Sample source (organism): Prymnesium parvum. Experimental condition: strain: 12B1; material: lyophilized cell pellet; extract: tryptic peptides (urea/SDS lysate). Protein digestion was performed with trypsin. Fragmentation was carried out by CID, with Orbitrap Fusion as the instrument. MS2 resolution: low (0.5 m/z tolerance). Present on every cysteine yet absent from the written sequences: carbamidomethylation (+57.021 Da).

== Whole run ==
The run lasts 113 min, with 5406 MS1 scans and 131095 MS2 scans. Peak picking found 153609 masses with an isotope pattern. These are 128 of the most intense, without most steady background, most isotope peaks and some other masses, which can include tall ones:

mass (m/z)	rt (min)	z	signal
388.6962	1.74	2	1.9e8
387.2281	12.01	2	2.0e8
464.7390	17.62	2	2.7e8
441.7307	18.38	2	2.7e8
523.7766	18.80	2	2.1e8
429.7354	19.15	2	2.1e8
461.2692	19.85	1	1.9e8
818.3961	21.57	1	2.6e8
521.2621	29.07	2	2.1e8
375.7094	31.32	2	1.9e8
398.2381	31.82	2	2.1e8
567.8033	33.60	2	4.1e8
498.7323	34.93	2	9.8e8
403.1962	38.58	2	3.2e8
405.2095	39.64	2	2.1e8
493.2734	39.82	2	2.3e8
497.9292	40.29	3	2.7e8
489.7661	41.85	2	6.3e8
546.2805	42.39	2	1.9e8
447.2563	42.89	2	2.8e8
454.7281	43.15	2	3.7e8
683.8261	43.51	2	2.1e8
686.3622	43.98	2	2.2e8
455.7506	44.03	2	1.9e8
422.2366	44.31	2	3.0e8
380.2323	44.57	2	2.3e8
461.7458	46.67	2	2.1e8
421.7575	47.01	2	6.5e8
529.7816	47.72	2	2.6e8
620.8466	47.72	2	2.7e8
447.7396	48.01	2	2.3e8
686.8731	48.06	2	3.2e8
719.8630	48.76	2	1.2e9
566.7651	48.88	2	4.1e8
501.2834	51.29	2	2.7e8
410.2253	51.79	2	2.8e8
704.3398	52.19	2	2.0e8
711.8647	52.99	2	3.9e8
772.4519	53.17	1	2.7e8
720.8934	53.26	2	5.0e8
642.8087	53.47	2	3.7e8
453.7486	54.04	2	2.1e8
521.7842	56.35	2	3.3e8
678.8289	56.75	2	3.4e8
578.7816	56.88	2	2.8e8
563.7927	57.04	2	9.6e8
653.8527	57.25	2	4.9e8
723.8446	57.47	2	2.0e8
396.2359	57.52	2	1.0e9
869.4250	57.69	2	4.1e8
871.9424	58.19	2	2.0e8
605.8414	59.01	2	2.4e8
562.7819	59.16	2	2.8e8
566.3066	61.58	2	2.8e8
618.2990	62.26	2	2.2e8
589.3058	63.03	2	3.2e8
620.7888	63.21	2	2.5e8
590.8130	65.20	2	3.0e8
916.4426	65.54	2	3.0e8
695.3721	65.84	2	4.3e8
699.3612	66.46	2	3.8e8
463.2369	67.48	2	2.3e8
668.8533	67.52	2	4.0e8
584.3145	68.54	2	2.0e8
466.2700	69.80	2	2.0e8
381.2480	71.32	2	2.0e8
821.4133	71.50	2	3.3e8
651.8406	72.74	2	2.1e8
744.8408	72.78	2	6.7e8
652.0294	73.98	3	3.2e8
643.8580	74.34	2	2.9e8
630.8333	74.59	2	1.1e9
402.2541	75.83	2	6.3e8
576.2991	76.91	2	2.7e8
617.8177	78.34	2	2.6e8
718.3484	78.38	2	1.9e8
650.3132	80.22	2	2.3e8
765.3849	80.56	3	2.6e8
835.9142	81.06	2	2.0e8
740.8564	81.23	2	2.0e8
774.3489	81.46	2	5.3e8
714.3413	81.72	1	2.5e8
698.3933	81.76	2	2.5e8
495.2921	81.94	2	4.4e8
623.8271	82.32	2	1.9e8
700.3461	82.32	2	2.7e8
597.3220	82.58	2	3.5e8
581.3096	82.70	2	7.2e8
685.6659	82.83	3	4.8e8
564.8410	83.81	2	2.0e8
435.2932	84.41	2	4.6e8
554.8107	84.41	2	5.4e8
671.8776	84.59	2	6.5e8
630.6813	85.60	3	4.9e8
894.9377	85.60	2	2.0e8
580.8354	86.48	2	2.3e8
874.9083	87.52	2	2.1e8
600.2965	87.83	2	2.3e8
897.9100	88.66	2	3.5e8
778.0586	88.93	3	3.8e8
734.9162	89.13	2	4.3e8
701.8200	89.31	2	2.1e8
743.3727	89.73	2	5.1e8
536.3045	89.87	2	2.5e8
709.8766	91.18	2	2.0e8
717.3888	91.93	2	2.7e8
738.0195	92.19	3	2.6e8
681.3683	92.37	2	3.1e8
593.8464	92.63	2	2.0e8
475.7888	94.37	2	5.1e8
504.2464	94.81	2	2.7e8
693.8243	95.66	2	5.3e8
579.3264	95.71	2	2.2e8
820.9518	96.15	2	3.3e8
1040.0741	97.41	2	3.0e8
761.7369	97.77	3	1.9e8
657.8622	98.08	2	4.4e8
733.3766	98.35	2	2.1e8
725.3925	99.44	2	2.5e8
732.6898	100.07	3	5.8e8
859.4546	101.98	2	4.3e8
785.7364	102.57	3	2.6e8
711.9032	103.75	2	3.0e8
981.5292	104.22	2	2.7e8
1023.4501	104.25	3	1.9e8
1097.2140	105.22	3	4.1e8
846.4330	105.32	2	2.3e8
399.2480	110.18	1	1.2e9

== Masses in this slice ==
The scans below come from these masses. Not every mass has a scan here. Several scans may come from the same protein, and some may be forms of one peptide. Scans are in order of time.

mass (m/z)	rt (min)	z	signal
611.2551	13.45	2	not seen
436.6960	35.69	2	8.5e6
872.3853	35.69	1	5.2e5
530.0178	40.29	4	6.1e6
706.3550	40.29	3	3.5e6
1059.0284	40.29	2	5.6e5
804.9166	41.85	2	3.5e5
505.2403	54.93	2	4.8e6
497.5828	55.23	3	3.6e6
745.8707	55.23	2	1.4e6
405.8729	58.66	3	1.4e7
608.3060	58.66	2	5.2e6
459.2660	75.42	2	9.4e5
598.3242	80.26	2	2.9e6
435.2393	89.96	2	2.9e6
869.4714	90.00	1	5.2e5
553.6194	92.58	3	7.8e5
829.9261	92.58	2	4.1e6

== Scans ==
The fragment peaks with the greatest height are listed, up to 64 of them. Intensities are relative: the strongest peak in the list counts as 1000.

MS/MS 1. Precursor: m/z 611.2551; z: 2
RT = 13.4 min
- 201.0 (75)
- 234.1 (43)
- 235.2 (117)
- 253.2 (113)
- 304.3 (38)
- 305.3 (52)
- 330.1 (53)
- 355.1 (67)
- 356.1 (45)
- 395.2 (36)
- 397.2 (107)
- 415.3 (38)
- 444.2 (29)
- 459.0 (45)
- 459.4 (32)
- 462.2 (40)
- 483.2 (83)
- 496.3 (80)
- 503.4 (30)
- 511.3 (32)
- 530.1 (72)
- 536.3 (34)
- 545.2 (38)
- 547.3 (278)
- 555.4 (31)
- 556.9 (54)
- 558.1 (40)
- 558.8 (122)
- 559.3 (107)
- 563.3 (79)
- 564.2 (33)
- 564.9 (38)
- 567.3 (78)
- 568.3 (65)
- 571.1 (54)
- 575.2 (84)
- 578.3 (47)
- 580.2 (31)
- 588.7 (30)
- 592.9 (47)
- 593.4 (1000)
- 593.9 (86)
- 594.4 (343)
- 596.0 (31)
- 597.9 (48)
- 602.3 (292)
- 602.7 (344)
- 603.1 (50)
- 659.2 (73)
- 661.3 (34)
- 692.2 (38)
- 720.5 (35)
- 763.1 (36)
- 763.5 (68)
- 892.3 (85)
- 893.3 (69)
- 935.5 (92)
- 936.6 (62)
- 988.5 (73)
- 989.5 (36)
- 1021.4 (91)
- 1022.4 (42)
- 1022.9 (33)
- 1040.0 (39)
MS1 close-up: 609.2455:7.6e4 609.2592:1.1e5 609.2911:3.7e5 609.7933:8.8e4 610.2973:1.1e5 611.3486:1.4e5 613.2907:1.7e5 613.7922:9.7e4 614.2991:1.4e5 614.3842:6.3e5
Suggested sequence: AEEEAEEEASK
How sure: 99%
Ions assigned:
y2	234.1
y3	305.3
y5	563.3
y6	692.2
y8	892.3
y9	1021.4
b2	201.0
b3	330.1
b5	530.1
b6	659.2
b9	988.5
y5-H2O	545.2
precursor-H2O++	602.3
y5 iso1	564.2
b9 iso1	989.5
y9 iso1	1022.4

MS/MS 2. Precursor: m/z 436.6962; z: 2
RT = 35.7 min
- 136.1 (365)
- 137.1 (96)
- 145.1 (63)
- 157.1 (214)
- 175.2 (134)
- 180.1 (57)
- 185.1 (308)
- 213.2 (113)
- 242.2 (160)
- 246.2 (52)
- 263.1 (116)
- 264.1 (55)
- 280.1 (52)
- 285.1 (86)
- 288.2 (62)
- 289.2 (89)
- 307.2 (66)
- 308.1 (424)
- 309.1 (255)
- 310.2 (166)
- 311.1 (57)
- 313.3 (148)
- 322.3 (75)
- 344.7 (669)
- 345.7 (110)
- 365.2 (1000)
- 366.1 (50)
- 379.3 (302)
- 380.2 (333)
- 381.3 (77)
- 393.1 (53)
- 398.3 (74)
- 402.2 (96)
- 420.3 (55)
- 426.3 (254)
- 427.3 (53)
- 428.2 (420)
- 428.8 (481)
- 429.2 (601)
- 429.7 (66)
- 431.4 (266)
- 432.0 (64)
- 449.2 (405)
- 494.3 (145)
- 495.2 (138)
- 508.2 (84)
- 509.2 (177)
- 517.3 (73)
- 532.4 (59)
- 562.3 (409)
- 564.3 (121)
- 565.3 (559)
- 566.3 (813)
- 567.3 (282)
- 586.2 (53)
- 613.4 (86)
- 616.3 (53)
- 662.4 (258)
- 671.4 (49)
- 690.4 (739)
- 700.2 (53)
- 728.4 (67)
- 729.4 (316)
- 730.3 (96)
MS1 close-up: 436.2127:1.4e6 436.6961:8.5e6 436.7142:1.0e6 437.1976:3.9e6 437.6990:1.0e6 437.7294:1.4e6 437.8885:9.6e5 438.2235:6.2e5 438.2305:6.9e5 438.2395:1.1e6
Suggested sequence: SGYGEGFR
How sure: 99%
Ions assigned:
y1	175.2
y2	322.3
y3	379.3
y4	508.2
y5	565.3
y6	728.4
b2	145.1
b3	308.1
b4	365.2
b5	494.3
y1-H2O	157.1
a3	280.1
immonium Y	136.1
b4 iso1	366.1

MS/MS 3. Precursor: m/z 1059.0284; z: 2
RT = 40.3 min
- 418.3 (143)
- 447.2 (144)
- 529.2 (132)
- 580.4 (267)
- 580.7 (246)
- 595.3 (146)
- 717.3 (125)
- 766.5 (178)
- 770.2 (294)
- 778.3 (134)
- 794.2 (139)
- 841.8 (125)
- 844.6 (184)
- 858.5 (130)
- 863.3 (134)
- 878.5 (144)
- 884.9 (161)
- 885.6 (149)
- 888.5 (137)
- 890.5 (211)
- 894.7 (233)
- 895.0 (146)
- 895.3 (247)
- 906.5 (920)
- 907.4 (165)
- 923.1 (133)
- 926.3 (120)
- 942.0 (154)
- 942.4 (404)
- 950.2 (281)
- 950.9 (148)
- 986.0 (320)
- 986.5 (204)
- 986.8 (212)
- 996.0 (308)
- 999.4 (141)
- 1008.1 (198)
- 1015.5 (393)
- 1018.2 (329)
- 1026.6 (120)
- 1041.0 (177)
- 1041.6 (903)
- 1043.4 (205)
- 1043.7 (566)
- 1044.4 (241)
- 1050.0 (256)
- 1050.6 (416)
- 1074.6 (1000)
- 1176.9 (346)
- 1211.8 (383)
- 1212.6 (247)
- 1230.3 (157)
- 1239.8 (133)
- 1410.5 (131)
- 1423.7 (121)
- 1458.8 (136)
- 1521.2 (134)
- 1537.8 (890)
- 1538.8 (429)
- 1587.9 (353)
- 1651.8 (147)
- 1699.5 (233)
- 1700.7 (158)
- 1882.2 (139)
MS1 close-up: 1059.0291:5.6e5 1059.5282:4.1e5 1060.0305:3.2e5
Suggested sequence: LSQHNPTQHPTSEELSIAK
How sure: 99%
Ions assigned:
y4	418.3
y10	1074.6
y11	1211.8
y14	1537.8
y15	1651.8
y16++	895.0
b5	580.4
b7	778.3
b8	906.5
b9	1043.7
b18++	986.0
y8-H2O	858.5
y13-NH3	1423.7
b8-H2O	888.5
b9-NH3	1026.6
a8	878.5
precursor-H2O++	1050.0
b8 iso1	907.4
y14 iso1	1538.8

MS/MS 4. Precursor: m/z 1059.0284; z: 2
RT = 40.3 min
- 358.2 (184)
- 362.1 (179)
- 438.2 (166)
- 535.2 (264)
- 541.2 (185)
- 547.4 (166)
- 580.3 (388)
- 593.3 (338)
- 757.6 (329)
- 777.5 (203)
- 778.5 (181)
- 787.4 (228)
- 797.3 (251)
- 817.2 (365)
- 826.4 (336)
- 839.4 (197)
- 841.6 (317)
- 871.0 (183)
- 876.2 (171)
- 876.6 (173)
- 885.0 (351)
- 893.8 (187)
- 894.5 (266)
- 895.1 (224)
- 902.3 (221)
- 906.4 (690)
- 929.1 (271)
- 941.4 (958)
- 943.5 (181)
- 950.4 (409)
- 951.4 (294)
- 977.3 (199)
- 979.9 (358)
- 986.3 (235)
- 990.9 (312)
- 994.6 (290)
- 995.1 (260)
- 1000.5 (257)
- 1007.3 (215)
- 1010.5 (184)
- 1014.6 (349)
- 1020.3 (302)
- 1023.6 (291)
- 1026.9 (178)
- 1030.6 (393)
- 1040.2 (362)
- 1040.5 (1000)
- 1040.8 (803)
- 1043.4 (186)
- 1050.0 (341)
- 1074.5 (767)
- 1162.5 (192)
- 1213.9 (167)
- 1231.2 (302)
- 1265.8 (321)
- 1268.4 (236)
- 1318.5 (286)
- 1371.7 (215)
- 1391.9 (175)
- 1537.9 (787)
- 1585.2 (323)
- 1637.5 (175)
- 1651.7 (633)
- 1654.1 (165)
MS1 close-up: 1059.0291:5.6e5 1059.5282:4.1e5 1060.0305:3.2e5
Same precursor as scan 3 and at about the same time. Shared peaks include scan 3's b5, b8, b9, y10, y14, y15 and y16++.
Suggested sequence: LSQHNPTQHPTSEELSIAK
How sure: 99%
Ions assigned:
y8	876.6
y10	1074.5
y14	1537.9
y15	1651.7
y15++	826.4
y16++	895.1
b5	580.3
b8	906.4
b9	1043.4
a4	438.2
y9 or b18-H2O++	977.3
precursor-H2O++	1050.0

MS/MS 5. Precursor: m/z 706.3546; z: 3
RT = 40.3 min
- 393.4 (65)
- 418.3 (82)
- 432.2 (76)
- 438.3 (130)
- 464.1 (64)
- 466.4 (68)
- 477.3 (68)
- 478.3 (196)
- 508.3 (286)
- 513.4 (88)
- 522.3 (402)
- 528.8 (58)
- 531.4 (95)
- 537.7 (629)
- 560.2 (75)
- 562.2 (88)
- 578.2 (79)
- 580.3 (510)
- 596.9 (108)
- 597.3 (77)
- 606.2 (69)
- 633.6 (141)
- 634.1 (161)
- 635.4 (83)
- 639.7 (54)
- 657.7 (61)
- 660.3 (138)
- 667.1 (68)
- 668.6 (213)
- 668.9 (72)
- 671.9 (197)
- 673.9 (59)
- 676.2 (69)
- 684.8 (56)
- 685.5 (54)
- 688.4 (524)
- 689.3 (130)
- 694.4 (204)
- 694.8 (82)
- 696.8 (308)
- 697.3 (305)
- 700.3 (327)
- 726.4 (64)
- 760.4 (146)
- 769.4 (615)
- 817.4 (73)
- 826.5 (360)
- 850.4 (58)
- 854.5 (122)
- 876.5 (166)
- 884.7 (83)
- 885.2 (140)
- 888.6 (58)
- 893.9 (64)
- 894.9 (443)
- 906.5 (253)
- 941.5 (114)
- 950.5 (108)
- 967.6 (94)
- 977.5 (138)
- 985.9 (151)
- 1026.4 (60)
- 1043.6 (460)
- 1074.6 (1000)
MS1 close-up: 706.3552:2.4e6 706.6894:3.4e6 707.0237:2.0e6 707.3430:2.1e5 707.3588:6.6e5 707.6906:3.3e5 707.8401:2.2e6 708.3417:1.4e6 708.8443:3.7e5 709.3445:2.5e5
The same neutral mass as scan 3, at another charge and at about the same time. The peaks in common include that scan's b5, b8, b9, b18++, y4, y10 and y16++.
Suggested sequence: LSQHNPTQHPTSEELSIAK
How sure: 99%
Ions assigned:
y4	418.3
y5	531.4
y8	876.5
y10	1074.6
y10++	537.7
y14++	769.4
y15++	826.5
y16++	894.9
b4	466.4
b5	580.3
b8	906.5
b9	1043.6
b9++	522.3
b15++	850.4
b16++	893.9
b18++	985.9
y10-H2O++	528.8
b16-H2O++	885.2
b17-H2O++	941.5
a4	438.3
b6-NH3 or y6	660.3
b7-H2O or y14-H2O++	760.4
precursor-H2O+++	700.3

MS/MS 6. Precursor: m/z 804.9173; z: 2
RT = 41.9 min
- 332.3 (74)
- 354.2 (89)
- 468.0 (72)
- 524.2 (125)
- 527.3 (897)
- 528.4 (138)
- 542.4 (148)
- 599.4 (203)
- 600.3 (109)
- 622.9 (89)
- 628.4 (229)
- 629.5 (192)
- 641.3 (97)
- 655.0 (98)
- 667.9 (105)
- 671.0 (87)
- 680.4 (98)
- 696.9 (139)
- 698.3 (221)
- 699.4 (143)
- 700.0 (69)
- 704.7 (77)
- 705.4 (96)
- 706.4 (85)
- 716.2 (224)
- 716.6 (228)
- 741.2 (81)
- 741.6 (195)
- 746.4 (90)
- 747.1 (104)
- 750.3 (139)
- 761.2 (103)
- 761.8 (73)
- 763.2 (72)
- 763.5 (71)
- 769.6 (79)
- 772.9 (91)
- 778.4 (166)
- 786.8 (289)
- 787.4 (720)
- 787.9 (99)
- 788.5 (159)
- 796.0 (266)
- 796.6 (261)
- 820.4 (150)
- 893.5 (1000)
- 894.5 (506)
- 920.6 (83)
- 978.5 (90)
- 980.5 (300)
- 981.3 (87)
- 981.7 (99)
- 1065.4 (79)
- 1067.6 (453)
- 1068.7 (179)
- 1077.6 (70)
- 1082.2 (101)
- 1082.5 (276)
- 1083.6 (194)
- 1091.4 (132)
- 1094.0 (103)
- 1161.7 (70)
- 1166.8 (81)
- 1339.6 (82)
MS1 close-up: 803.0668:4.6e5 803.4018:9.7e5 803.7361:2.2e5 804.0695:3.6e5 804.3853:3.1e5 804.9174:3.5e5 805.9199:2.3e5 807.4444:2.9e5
Suggested sequence: ASAAAAVSSPPATPPASR
How sure: 99%
Ions assigned:
y5	527.3
y6	628.4
y7	699.4
y9	893.5
y10	980.5
y11	1067.6
y12	1166.8
y14++	655.0
y17++	769.6
b7	542.4
b9	716.2
b13	1082.5
y8-H2O	778.4
b5-H2O	354.2
b7-H2O	524.2
b9-H2O	698.3
b14-H2O	1161.7
precursor-H2O++	796.0
y5 iso1	528.4
y9 iso1	894.5
y11 iso1	1068.7
b13 iso1	1083.6

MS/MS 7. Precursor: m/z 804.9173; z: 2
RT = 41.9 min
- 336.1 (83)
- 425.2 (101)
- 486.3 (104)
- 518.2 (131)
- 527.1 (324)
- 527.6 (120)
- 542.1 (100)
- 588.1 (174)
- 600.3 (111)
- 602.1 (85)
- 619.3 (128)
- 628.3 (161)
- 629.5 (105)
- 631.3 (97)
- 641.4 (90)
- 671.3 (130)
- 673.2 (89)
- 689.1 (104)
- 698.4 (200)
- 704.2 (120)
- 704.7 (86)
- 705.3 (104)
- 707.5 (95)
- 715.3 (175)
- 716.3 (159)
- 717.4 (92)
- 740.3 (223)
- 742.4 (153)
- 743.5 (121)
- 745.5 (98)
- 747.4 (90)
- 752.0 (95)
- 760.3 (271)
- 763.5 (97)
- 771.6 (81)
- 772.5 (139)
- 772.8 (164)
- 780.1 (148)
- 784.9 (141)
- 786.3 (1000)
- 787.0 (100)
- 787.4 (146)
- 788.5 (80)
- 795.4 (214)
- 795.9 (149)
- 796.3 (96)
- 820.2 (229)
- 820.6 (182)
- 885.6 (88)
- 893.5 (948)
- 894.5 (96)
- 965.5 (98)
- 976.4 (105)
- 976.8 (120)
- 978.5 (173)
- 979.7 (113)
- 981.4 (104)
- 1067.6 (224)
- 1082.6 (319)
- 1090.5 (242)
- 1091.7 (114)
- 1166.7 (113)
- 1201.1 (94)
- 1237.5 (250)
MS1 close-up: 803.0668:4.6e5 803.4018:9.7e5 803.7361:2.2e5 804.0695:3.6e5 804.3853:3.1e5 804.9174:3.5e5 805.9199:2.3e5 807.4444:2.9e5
The same precursor as scan 6 and at about the same time. Recurring here: that scan's b13, y5, y6, y9, y11 and y12.
Suggested sequence: ASAAAAVSSPPATPPASR
How sure: 90%
Ions assigned:
y5	527.1
y6	628.3
y9	893.5
y11	1067.6
y12	1166.7
y13	1237.5
y13++	619.3
b12	981.4
b13	1082.6
b6-H2O	425.2
b10-H2O	795.4
precursor-H2O++	795.9
y9 iso1	894.5

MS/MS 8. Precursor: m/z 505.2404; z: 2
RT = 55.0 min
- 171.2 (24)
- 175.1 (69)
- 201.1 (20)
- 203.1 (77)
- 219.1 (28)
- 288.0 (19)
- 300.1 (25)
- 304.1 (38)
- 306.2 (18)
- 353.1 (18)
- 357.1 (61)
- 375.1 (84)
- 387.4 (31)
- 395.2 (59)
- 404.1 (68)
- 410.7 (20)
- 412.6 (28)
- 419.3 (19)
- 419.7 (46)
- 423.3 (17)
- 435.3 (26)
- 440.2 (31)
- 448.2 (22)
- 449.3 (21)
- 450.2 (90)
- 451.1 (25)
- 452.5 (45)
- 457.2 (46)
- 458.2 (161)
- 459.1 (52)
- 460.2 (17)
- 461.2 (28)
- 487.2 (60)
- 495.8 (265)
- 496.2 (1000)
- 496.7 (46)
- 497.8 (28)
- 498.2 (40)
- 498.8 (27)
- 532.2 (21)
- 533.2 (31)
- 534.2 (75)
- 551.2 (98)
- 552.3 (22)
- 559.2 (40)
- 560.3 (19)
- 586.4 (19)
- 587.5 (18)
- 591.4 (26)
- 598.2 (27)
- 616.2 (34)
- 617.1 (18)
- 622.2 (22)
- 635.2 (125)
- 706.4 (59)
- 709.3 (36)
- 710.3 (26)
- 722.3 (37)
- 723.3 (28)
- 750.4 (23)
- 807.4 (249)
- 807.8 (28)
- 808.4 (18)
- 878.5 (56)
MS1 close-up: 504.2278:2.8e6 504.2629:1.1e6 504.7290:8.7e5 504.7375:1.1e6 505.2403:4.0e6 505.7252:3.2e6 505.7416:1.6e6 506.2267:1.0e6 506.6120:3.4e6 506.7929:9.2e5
Suggested sequence: MATATDLMR
How sure: 99%
Ions assigned:
y2	306.2
y3	419.3
y4	534.2
y5	635.2
y6	706.4
y7	807.4
y8	878.5
b2	203.1
b3	304.1
b4	375.1
b4-H2O	357.1
b5-H2O	458.2
a5	448.2
precursor-H2O++	496.2
b5-H2O iso1	459.1

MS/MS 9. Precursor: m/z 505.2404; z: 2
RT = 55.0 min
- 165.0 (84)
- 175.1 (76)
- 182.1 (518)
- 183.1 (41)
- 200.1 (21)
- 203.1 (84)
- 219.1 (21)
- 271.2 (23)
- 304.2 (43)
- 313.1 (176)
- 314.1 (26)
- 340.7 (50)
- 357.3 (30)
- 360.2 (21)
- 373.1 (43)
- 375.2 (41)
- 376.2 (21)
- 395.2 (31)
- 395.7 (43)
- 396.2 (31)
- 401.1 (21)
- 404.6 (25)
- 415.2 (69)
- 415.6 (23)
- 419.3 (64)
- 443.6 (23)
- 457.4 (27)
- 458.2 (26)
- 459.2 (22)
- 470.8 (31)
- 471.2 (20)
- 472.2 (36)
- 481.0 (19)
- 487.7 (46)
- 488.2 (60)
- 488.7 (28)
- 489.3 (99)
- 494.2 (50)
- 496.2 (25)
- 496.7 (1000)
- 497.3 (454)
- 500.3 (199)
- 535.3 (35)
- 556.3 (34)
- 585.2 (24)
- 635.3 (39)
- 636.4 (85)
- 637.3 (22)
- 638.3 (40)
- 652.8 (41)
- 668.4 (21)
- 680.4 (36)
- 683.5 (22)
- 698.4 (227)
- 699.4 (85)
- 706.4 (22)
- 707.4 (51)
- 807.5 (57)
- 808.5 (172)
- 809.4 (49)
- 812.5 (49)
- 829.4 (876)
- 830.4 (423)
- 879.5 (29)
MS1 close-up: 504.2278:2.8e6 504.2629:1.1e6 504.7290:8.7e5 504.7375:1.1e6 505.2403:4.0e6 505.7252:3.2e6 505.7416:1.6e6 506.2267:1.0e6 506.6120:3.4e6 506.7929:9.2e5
Same precursor as scan 8 and at about the same time. The peaks in common include that scan's b2, b3, b4, y3, y5 and y6.
Suggested sequence: MATATDLMR
How sure: 95%
Ions assigned:
y3	419.3
y5	635.3
y6	706.4
b2	203.1
b3	304.2
b4	375.2
b4-H2O	357.3
precursor-H2O++	496.7

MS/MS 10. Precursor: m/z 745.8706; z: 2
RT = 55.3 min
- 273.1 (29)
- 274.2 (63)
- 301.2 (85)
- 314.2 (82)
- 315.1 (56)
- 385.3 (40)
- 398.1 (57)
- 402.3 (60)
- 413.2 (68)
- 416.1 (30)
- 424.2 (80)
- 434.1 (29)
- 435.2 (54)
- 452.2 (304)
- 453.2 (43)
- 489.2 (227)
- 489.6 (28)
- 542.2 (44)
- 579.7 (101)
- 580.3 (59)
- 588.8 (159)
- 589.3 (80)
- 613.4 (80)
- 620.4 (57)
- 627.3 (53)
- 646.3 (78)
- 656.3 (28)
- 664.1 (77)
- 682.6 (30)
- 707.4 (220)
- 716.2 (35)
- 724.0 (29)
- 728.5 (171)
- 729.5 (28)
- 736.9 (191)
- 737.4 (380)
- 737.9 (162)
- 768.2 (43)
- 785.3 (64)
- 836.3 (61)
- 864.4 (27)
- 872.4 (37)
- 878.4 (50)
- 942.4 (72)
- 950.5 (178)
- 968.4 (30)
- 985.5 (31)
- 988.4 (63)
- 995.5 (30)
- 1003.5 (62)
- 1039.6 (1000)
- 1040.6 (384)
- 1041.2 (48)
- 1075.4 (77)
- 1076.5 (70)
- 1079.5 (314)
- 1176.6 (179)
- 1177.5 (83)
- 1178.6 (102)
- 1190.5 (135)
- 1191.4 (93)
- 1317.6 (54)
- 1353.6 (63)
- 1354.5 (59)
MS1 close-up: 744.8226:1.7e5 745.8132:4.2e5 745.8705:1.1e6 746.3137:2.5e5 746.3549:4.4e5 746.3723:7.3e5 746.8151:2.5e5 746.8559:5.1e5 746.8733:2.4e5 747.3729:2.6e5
Suggested sequence: NSIHPTTIMTGYR
How sure: 90%
Ions assigned:
y5	627.3
y8	942.4
y9	1039.6
y10	1176.6
y10++	588.8
b4	452.2
b8	864.4
b9	995.5
b4-H2O	434.1
b4-NH3	435.2
b10-NH3	1079.5
a4	424.2
precursor-H2O++	736.9
b4 iso1	453.2
y9 iso1	1040.6
y10 iso1	1177.5

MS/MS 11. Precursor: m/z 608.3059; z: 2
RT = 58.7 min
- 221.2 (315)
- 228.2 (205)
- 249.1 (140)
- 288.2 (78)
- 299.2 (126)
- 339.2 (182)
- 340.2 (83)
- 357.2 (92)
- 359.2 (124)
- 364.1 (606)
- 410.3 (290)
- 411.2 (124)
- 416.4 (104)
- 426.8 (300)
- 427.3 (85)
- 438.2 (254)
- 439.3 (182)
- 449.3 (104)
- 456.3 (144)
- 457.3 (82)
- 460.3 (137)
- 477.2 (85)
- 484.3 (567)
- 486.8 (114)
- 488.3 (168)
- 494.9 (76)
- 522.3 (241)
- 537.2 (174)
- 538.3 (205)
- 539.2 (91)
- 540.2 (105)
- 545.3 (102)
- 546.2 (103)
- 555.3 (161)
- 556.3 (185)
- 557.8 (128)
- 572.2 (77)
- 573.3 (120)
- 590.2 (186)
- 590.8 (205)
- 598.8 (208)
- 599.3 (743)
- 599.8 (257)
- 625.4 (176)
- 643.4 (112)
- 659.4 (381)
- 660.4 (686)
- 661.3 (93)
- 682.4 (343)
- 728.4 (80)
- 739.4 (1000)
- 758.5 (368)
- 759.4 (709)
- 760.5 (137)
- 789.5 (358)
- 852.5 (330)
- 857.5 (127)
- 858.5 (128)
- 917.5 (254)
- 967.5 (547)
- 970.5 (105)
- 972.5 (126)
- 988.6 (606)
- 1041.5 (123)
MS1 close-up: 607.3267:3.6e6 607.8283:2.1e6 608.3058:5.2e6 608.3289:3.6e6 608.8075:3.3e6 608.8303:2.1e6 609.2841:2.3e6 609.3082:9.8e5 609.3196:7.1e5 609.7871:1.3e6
Suggested sequence: TFDLGGHEIAR
How sure: 99%
Ions assigned:
y3	359.2
y4	488.3
y5	625.4
y6	682.4
y7	739.4
y8	852.5
y8++	426.8
y9	967.5
y9++	484.3
y10++	557.8
b2	249.1
b3	364.1
b4	477.2
b7	728.4
b8	857.5
b9	970.5
b10	1041.5
y2-H2O	228.2
b6-H2O	573.3
a2	221.2
a4	449.3
precursor-H2O++	599.3

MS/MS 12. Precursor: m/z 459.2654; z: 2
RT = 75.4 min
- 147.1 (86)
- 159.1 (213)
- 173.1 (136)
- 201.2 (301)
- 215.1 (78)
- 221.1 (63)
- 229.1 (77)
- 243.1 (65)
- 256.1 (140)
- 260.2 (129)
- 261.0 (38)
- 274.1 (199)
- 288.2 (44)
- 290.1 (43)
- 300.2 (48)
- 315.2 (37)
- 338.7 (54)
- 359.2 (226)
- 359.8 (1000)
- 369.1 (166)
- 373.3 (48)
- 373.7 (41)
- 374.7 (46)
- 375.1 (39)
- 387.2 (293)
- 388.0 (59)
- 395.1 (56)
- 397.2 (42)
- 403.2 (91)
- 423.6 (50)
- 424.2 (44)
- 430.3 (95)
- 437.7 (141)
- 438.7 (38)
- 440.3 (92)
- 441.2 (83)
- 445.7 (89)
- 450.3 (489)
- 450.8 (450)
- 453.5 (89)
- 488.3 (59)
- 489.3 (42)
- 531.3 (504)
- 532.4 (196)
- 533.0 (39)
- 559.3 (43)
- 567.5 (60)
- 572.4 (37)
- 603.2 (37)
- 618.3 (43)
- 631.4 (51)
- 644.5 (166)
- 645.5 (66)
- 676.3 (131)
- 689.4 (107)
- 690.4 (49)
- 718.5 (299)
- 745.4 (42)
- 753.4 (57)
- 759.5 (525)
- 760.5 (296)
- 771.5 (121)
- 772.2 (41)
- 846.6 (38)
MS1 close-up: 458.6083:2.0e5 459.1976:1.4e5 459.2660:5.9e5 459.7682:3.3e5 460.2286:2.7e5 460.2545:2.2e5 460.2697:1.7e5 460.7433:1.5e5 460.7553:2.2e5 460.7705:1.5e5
Suggested sequence: ASDIASLLK
How sure: 99%
Ions assigned:
y1	147.1
y2	260.2
y3	373.3
y5	531.3
y6	644.5
y7	759.5
y8	846.6
b2	159.1
b3	274.1
b4	387.2
b8	771.5
y2-NH3	243.1
b3-H2O	256.1
b5-H2O	440.3
b8-H2O	753.4
a4	359.2
a5	430.3
precursor-H2O++	450.3
b4 iso1	388.0
y5 iso1	532.4
y6 iso1	645.5
y7 iso1	760.5

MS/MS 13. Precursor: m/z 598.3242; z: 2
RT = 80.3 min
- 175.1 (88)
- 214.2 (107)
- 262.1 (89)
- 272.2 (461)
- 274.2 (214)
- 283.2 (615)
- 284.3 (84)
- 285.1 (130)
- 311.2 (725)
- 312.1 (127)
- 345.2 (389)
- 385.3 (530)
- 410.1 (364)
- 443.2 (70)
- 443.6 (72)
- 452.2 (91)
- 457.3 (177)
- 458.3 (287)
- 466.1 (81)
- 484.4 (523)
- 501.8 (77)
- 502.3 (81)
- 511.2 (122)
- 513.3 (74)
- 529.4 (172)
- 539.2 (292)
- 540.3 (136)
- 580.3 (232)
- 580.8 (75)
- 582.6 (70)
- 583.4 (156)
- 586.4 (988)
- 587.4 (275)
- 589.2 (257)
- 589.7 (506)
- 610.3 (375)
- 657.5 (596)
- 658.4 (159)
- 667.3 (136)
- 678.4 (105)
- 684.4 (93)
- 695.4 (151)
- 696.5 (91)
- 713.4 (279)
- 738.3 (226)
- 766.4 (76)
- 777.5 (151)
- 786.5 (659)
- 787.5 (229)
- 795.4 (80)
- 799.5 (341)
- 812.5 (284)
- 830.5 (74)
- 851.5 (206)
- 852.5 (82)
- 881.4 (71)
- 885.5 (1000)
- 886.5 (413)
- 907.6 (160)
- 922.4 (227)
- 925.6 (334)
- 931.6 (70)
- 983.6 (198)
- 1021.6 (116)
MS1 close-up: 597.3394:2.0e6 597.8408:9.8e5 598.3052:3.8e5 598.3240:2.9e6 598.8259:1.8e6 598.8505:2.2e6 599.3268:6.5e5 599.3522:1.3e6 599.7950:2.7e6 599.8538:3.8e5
Suggested sequence: YFVEAGALAVR
How sure: 99%
Ions assigned:
y1	175.1
y2	274.2
y3	345.2
y4	458.3
y5	529.4
y6	586.4
y7	657.5
y8	786.5
y9	885.5
y9++	443.2
b2	311.2
b3	410.1
b4	539.2
b5	610.3
b6	667.3
b7	738.3
b8	851.5
b9	922.4
b10	1021.6
a2	283.2
a4	511.2
precursor-H2O++	589.7
b4 iso1	540.3
y6 iso1	587.4
y7 iso1	658.4
y8 iso1	787.5
b8 iso1	852.5
y9 iso1	886.5

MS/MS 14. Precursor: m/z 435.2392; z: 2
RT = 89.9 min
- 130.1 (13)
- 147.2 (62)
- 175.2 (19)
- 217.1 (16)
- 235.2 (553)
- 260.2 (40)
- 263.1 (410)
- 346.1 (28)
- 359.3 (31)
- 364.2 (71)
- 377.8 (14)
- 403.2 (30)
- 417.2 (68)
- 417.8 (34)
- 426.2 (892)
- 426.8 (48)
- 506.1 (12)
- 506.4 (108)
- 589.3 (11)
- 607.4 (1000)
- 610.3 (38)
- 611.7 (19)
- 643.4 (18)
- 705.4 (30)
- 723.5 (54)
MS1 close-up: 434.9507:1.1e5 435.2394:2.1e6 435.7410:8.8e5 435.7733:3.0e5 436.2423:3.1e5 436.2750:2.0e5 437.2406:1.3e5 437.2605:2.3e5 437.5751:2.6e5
Suggested sequence: DFTFVIK
How sure: 99%
Ions assigned:
y1	147.2
y2	260.2
y3	359.3
y4	506.4
y5	607.4
b2	263.1
b3	364.2
b5	610.3
b6	723.5
y5-H2O	589.3
b3-H2O	346.1
b6-H2O	705.4
a2	235.2
precursor-H2O++	426.2

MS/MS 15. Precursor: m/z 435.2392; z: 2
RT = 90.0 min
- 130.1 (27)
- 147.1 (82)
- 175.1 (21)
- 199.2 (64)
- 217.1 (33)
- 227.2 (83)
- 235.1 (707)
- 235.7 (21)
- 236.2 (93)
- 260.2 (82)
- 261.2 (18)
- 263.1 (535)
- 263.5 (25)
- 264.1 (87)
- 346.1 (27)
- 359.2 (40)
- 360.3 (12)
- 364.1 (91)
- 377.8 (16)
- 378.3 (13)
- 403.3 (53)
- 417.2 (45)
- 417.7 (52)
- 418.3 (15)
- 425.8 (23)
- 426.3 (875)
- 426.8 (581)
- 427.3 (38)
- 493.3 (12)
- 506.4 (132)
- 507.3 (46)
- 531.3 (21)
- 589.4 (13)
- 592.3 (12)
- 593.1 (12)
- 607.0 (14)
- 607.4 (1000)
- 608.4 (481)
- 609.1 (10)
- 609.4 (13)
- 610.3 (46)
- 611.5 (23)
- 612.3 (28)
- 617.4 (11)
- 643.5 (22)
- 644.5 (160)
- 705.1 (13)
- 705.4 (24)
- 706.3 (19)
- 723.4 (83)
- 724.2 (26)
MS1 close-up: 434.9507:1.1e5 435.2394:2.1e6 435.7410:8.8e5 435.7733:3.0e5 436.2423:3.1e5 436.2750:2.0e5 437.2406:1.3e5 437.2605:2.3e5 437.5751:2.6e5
Same precursor as scan 14 and at about the same time. Recurring here: scan 14's b3, b5, b6, y1, y2, y3, y4 and y5.
Suggested sequence: DFTFVIK
How sure: 99%
Ions assigned:
y1	147.1
y2	260.2
y3	359.2
y4	506.4
y5	607.4
b2	263.1
b3	364.1
b5	610.3
b6	723.4
y1-NH3	130.1
b3-H2O	346.1
b6-H2O	705.4
a2	235.1
precursor-H2O++	426.3
y3 iso1	360.3
y4 iso1	507.3
y5 iso1	608.4
b5 iso1	611.5
b6 iso1	724.2

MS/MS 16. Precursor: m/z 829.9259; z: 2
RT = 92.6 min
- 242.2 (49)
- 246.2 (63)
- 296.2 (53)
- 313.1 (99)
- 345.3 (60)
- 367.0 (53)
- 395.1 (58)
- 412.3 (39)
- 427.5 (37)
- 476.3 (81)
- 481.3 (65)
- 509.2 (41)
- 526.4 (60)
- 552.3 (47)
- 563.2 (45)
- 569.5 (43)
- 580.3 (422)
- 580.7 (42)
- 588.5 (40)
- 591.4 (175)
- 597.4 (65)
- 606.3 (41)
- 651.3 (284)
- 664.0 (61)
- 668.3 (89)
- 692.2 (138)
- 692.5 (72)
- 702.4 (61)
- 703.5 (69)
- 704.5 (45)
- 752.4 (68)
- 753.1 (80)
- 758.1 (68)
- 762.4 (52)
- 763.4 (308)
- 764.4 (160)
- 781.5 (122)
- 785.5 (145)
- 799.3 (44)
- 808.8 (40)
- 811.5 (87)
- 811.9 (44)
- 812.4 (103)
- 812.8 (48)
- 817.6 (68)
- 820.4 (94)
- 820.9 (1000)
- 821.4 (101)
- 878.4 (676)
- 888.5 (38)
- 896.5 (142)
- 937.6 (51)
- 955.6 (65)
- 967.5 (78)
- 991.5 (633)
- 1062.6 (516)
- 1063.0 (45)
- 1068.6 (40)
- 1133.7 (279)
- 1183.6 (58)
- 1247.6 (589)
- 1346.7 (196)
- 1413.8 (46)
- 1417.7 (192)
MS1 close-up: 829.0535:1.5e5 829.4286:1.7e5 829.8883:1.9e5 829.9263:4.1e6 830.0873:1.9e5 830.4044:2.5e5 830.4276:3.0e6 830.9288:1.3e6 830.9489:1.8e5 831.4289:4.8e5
Suggested sequence: QLAVNAALDATDMVAR
How sure: 99%
Ions assigned:
y2	246.2
y3	345.3
y4	476.3
y5	591.4
y6	692.2
y7	763.4
y8	878.4
y9	991.5
y10	1062.6
y11	1133.7
y12	1247.6
y13	1346.7
y14	1417.7
b2	242.2
b3	313.1
b4	412.3
b5	526.4
b6	597.4
b7	668.3
b8	781.5
b9	896.5
b10	967.5
b11	1068.6
b12	1183.6
b14	1413.8
b3-NH3	296.2
b4-NH3	395.1
b5-NH3	509.2
b6-NH3	580.3
b7-NH3	651.3
precursor-H2O++	820.9
y7 iso1	764.4

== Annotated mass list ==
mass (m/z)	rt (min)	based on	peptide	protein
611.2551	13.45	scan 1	AEEEAEEEASK	C2 domain-containing protein (A0AB34J496)
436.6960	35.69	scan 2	SGYGEGFR	Small COPII coat GTPase SAR1 (A0AB34IT72)
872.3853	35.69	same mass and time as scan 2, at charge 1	SGYGEGFR	Small COPII coat GTPase SAR1 (A0AB34IT72)
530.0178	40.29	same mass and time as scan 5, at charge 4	LSQHNPTQHPTSEELSIAK	Small COPII coat GTPase SAR1 (A0AB34IT72)
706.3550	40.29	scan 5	LSQHNPTQHPTSEELSIAK	Small COPII coat GTPase SAR1 (A0AB34IT72)
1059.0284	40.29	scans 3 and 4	LSQHNPTQHPTSEELSIAK	Small COPII coat GTPase SAR1 (A0AB34IT72)
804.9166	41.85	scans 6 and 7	ASAAAAVSSPPATPPASR	C2 domain-containing protein (A0AB34J496)
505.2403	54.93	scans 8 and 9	MATATDLMR	Calmodulin (A0AB34KD48)
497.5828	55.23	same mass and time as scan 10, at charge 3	NSIHPTTIMTGYR	T-complex protein 1 subunit alpha (A0AB34IV01)
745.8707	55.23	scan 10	NSIHPTTIMTGYR	T-complex protein 1 subunit alpha (A0AB34IV01)
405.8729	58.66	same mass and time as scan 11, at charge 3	TFDLGGHEIAR	Small COPII coat GTPase SAR1 (A0AB34IT72)
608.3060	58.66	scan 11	TFDLGGHEIAR	Small COPII coat GTPase SAR1 (A0AB34IT72)
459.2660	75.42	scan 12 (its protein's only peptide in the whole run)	ASDIASLLK	DNA-directed RNA polymerases I and III subunit RPAC1 (A0AB34JA30) (rests on one peptide)
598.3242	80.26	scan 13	YFVEAGALAVR	T-complex protein 1 subunit alpha (A0AB34IV01)
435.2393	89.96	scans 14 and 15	DFTFVIK	Calmodulin (A0AB34KD48)
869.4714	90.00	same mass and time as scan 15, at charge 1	DFTFVIK	Calmodulin (A0AB34KD48)
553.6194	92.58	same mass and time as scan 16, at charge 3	QLAVNAALDATDMVAR	T-complex protein 1 subunit alpha (A0AB34IV01)
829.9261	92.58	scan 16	QLAVNAALDATDMVAR	T-complex protein 1 subunit alpha (A0AB34IV01)

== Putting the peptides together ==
- Scans 1, 6 and 7: 2 peptides of C2 domain-containing protein (AB1Y20_005430, A0AB34J496). These scans cover residues 349-366 and 487-497 of its 768 residues.
- Scans 2, 3, 4, 5 and 11: 3 peptides of Small COPII coat GTPase SAR1 (AB1Y20_008458, A0AB34IT72). These scans cover residues 45-63, 68-78 and 177-184 of its 191 residues.
- Scans 8, 9, 14 and 15: 2 peptides of Calmodulin (AB1Y20_001329, A0AB34KD48). These scans cover residues 1899-1907 and 1915-1921 of its 1949 residues.
- Scans 10, 13 and 16: 3 peptides of T-complex protein 1 subunit alpha (AB1Y20_007329, A0AB34IV01). These scans cover residues 113-125, 303-313 and 455-470 of its 548 residues.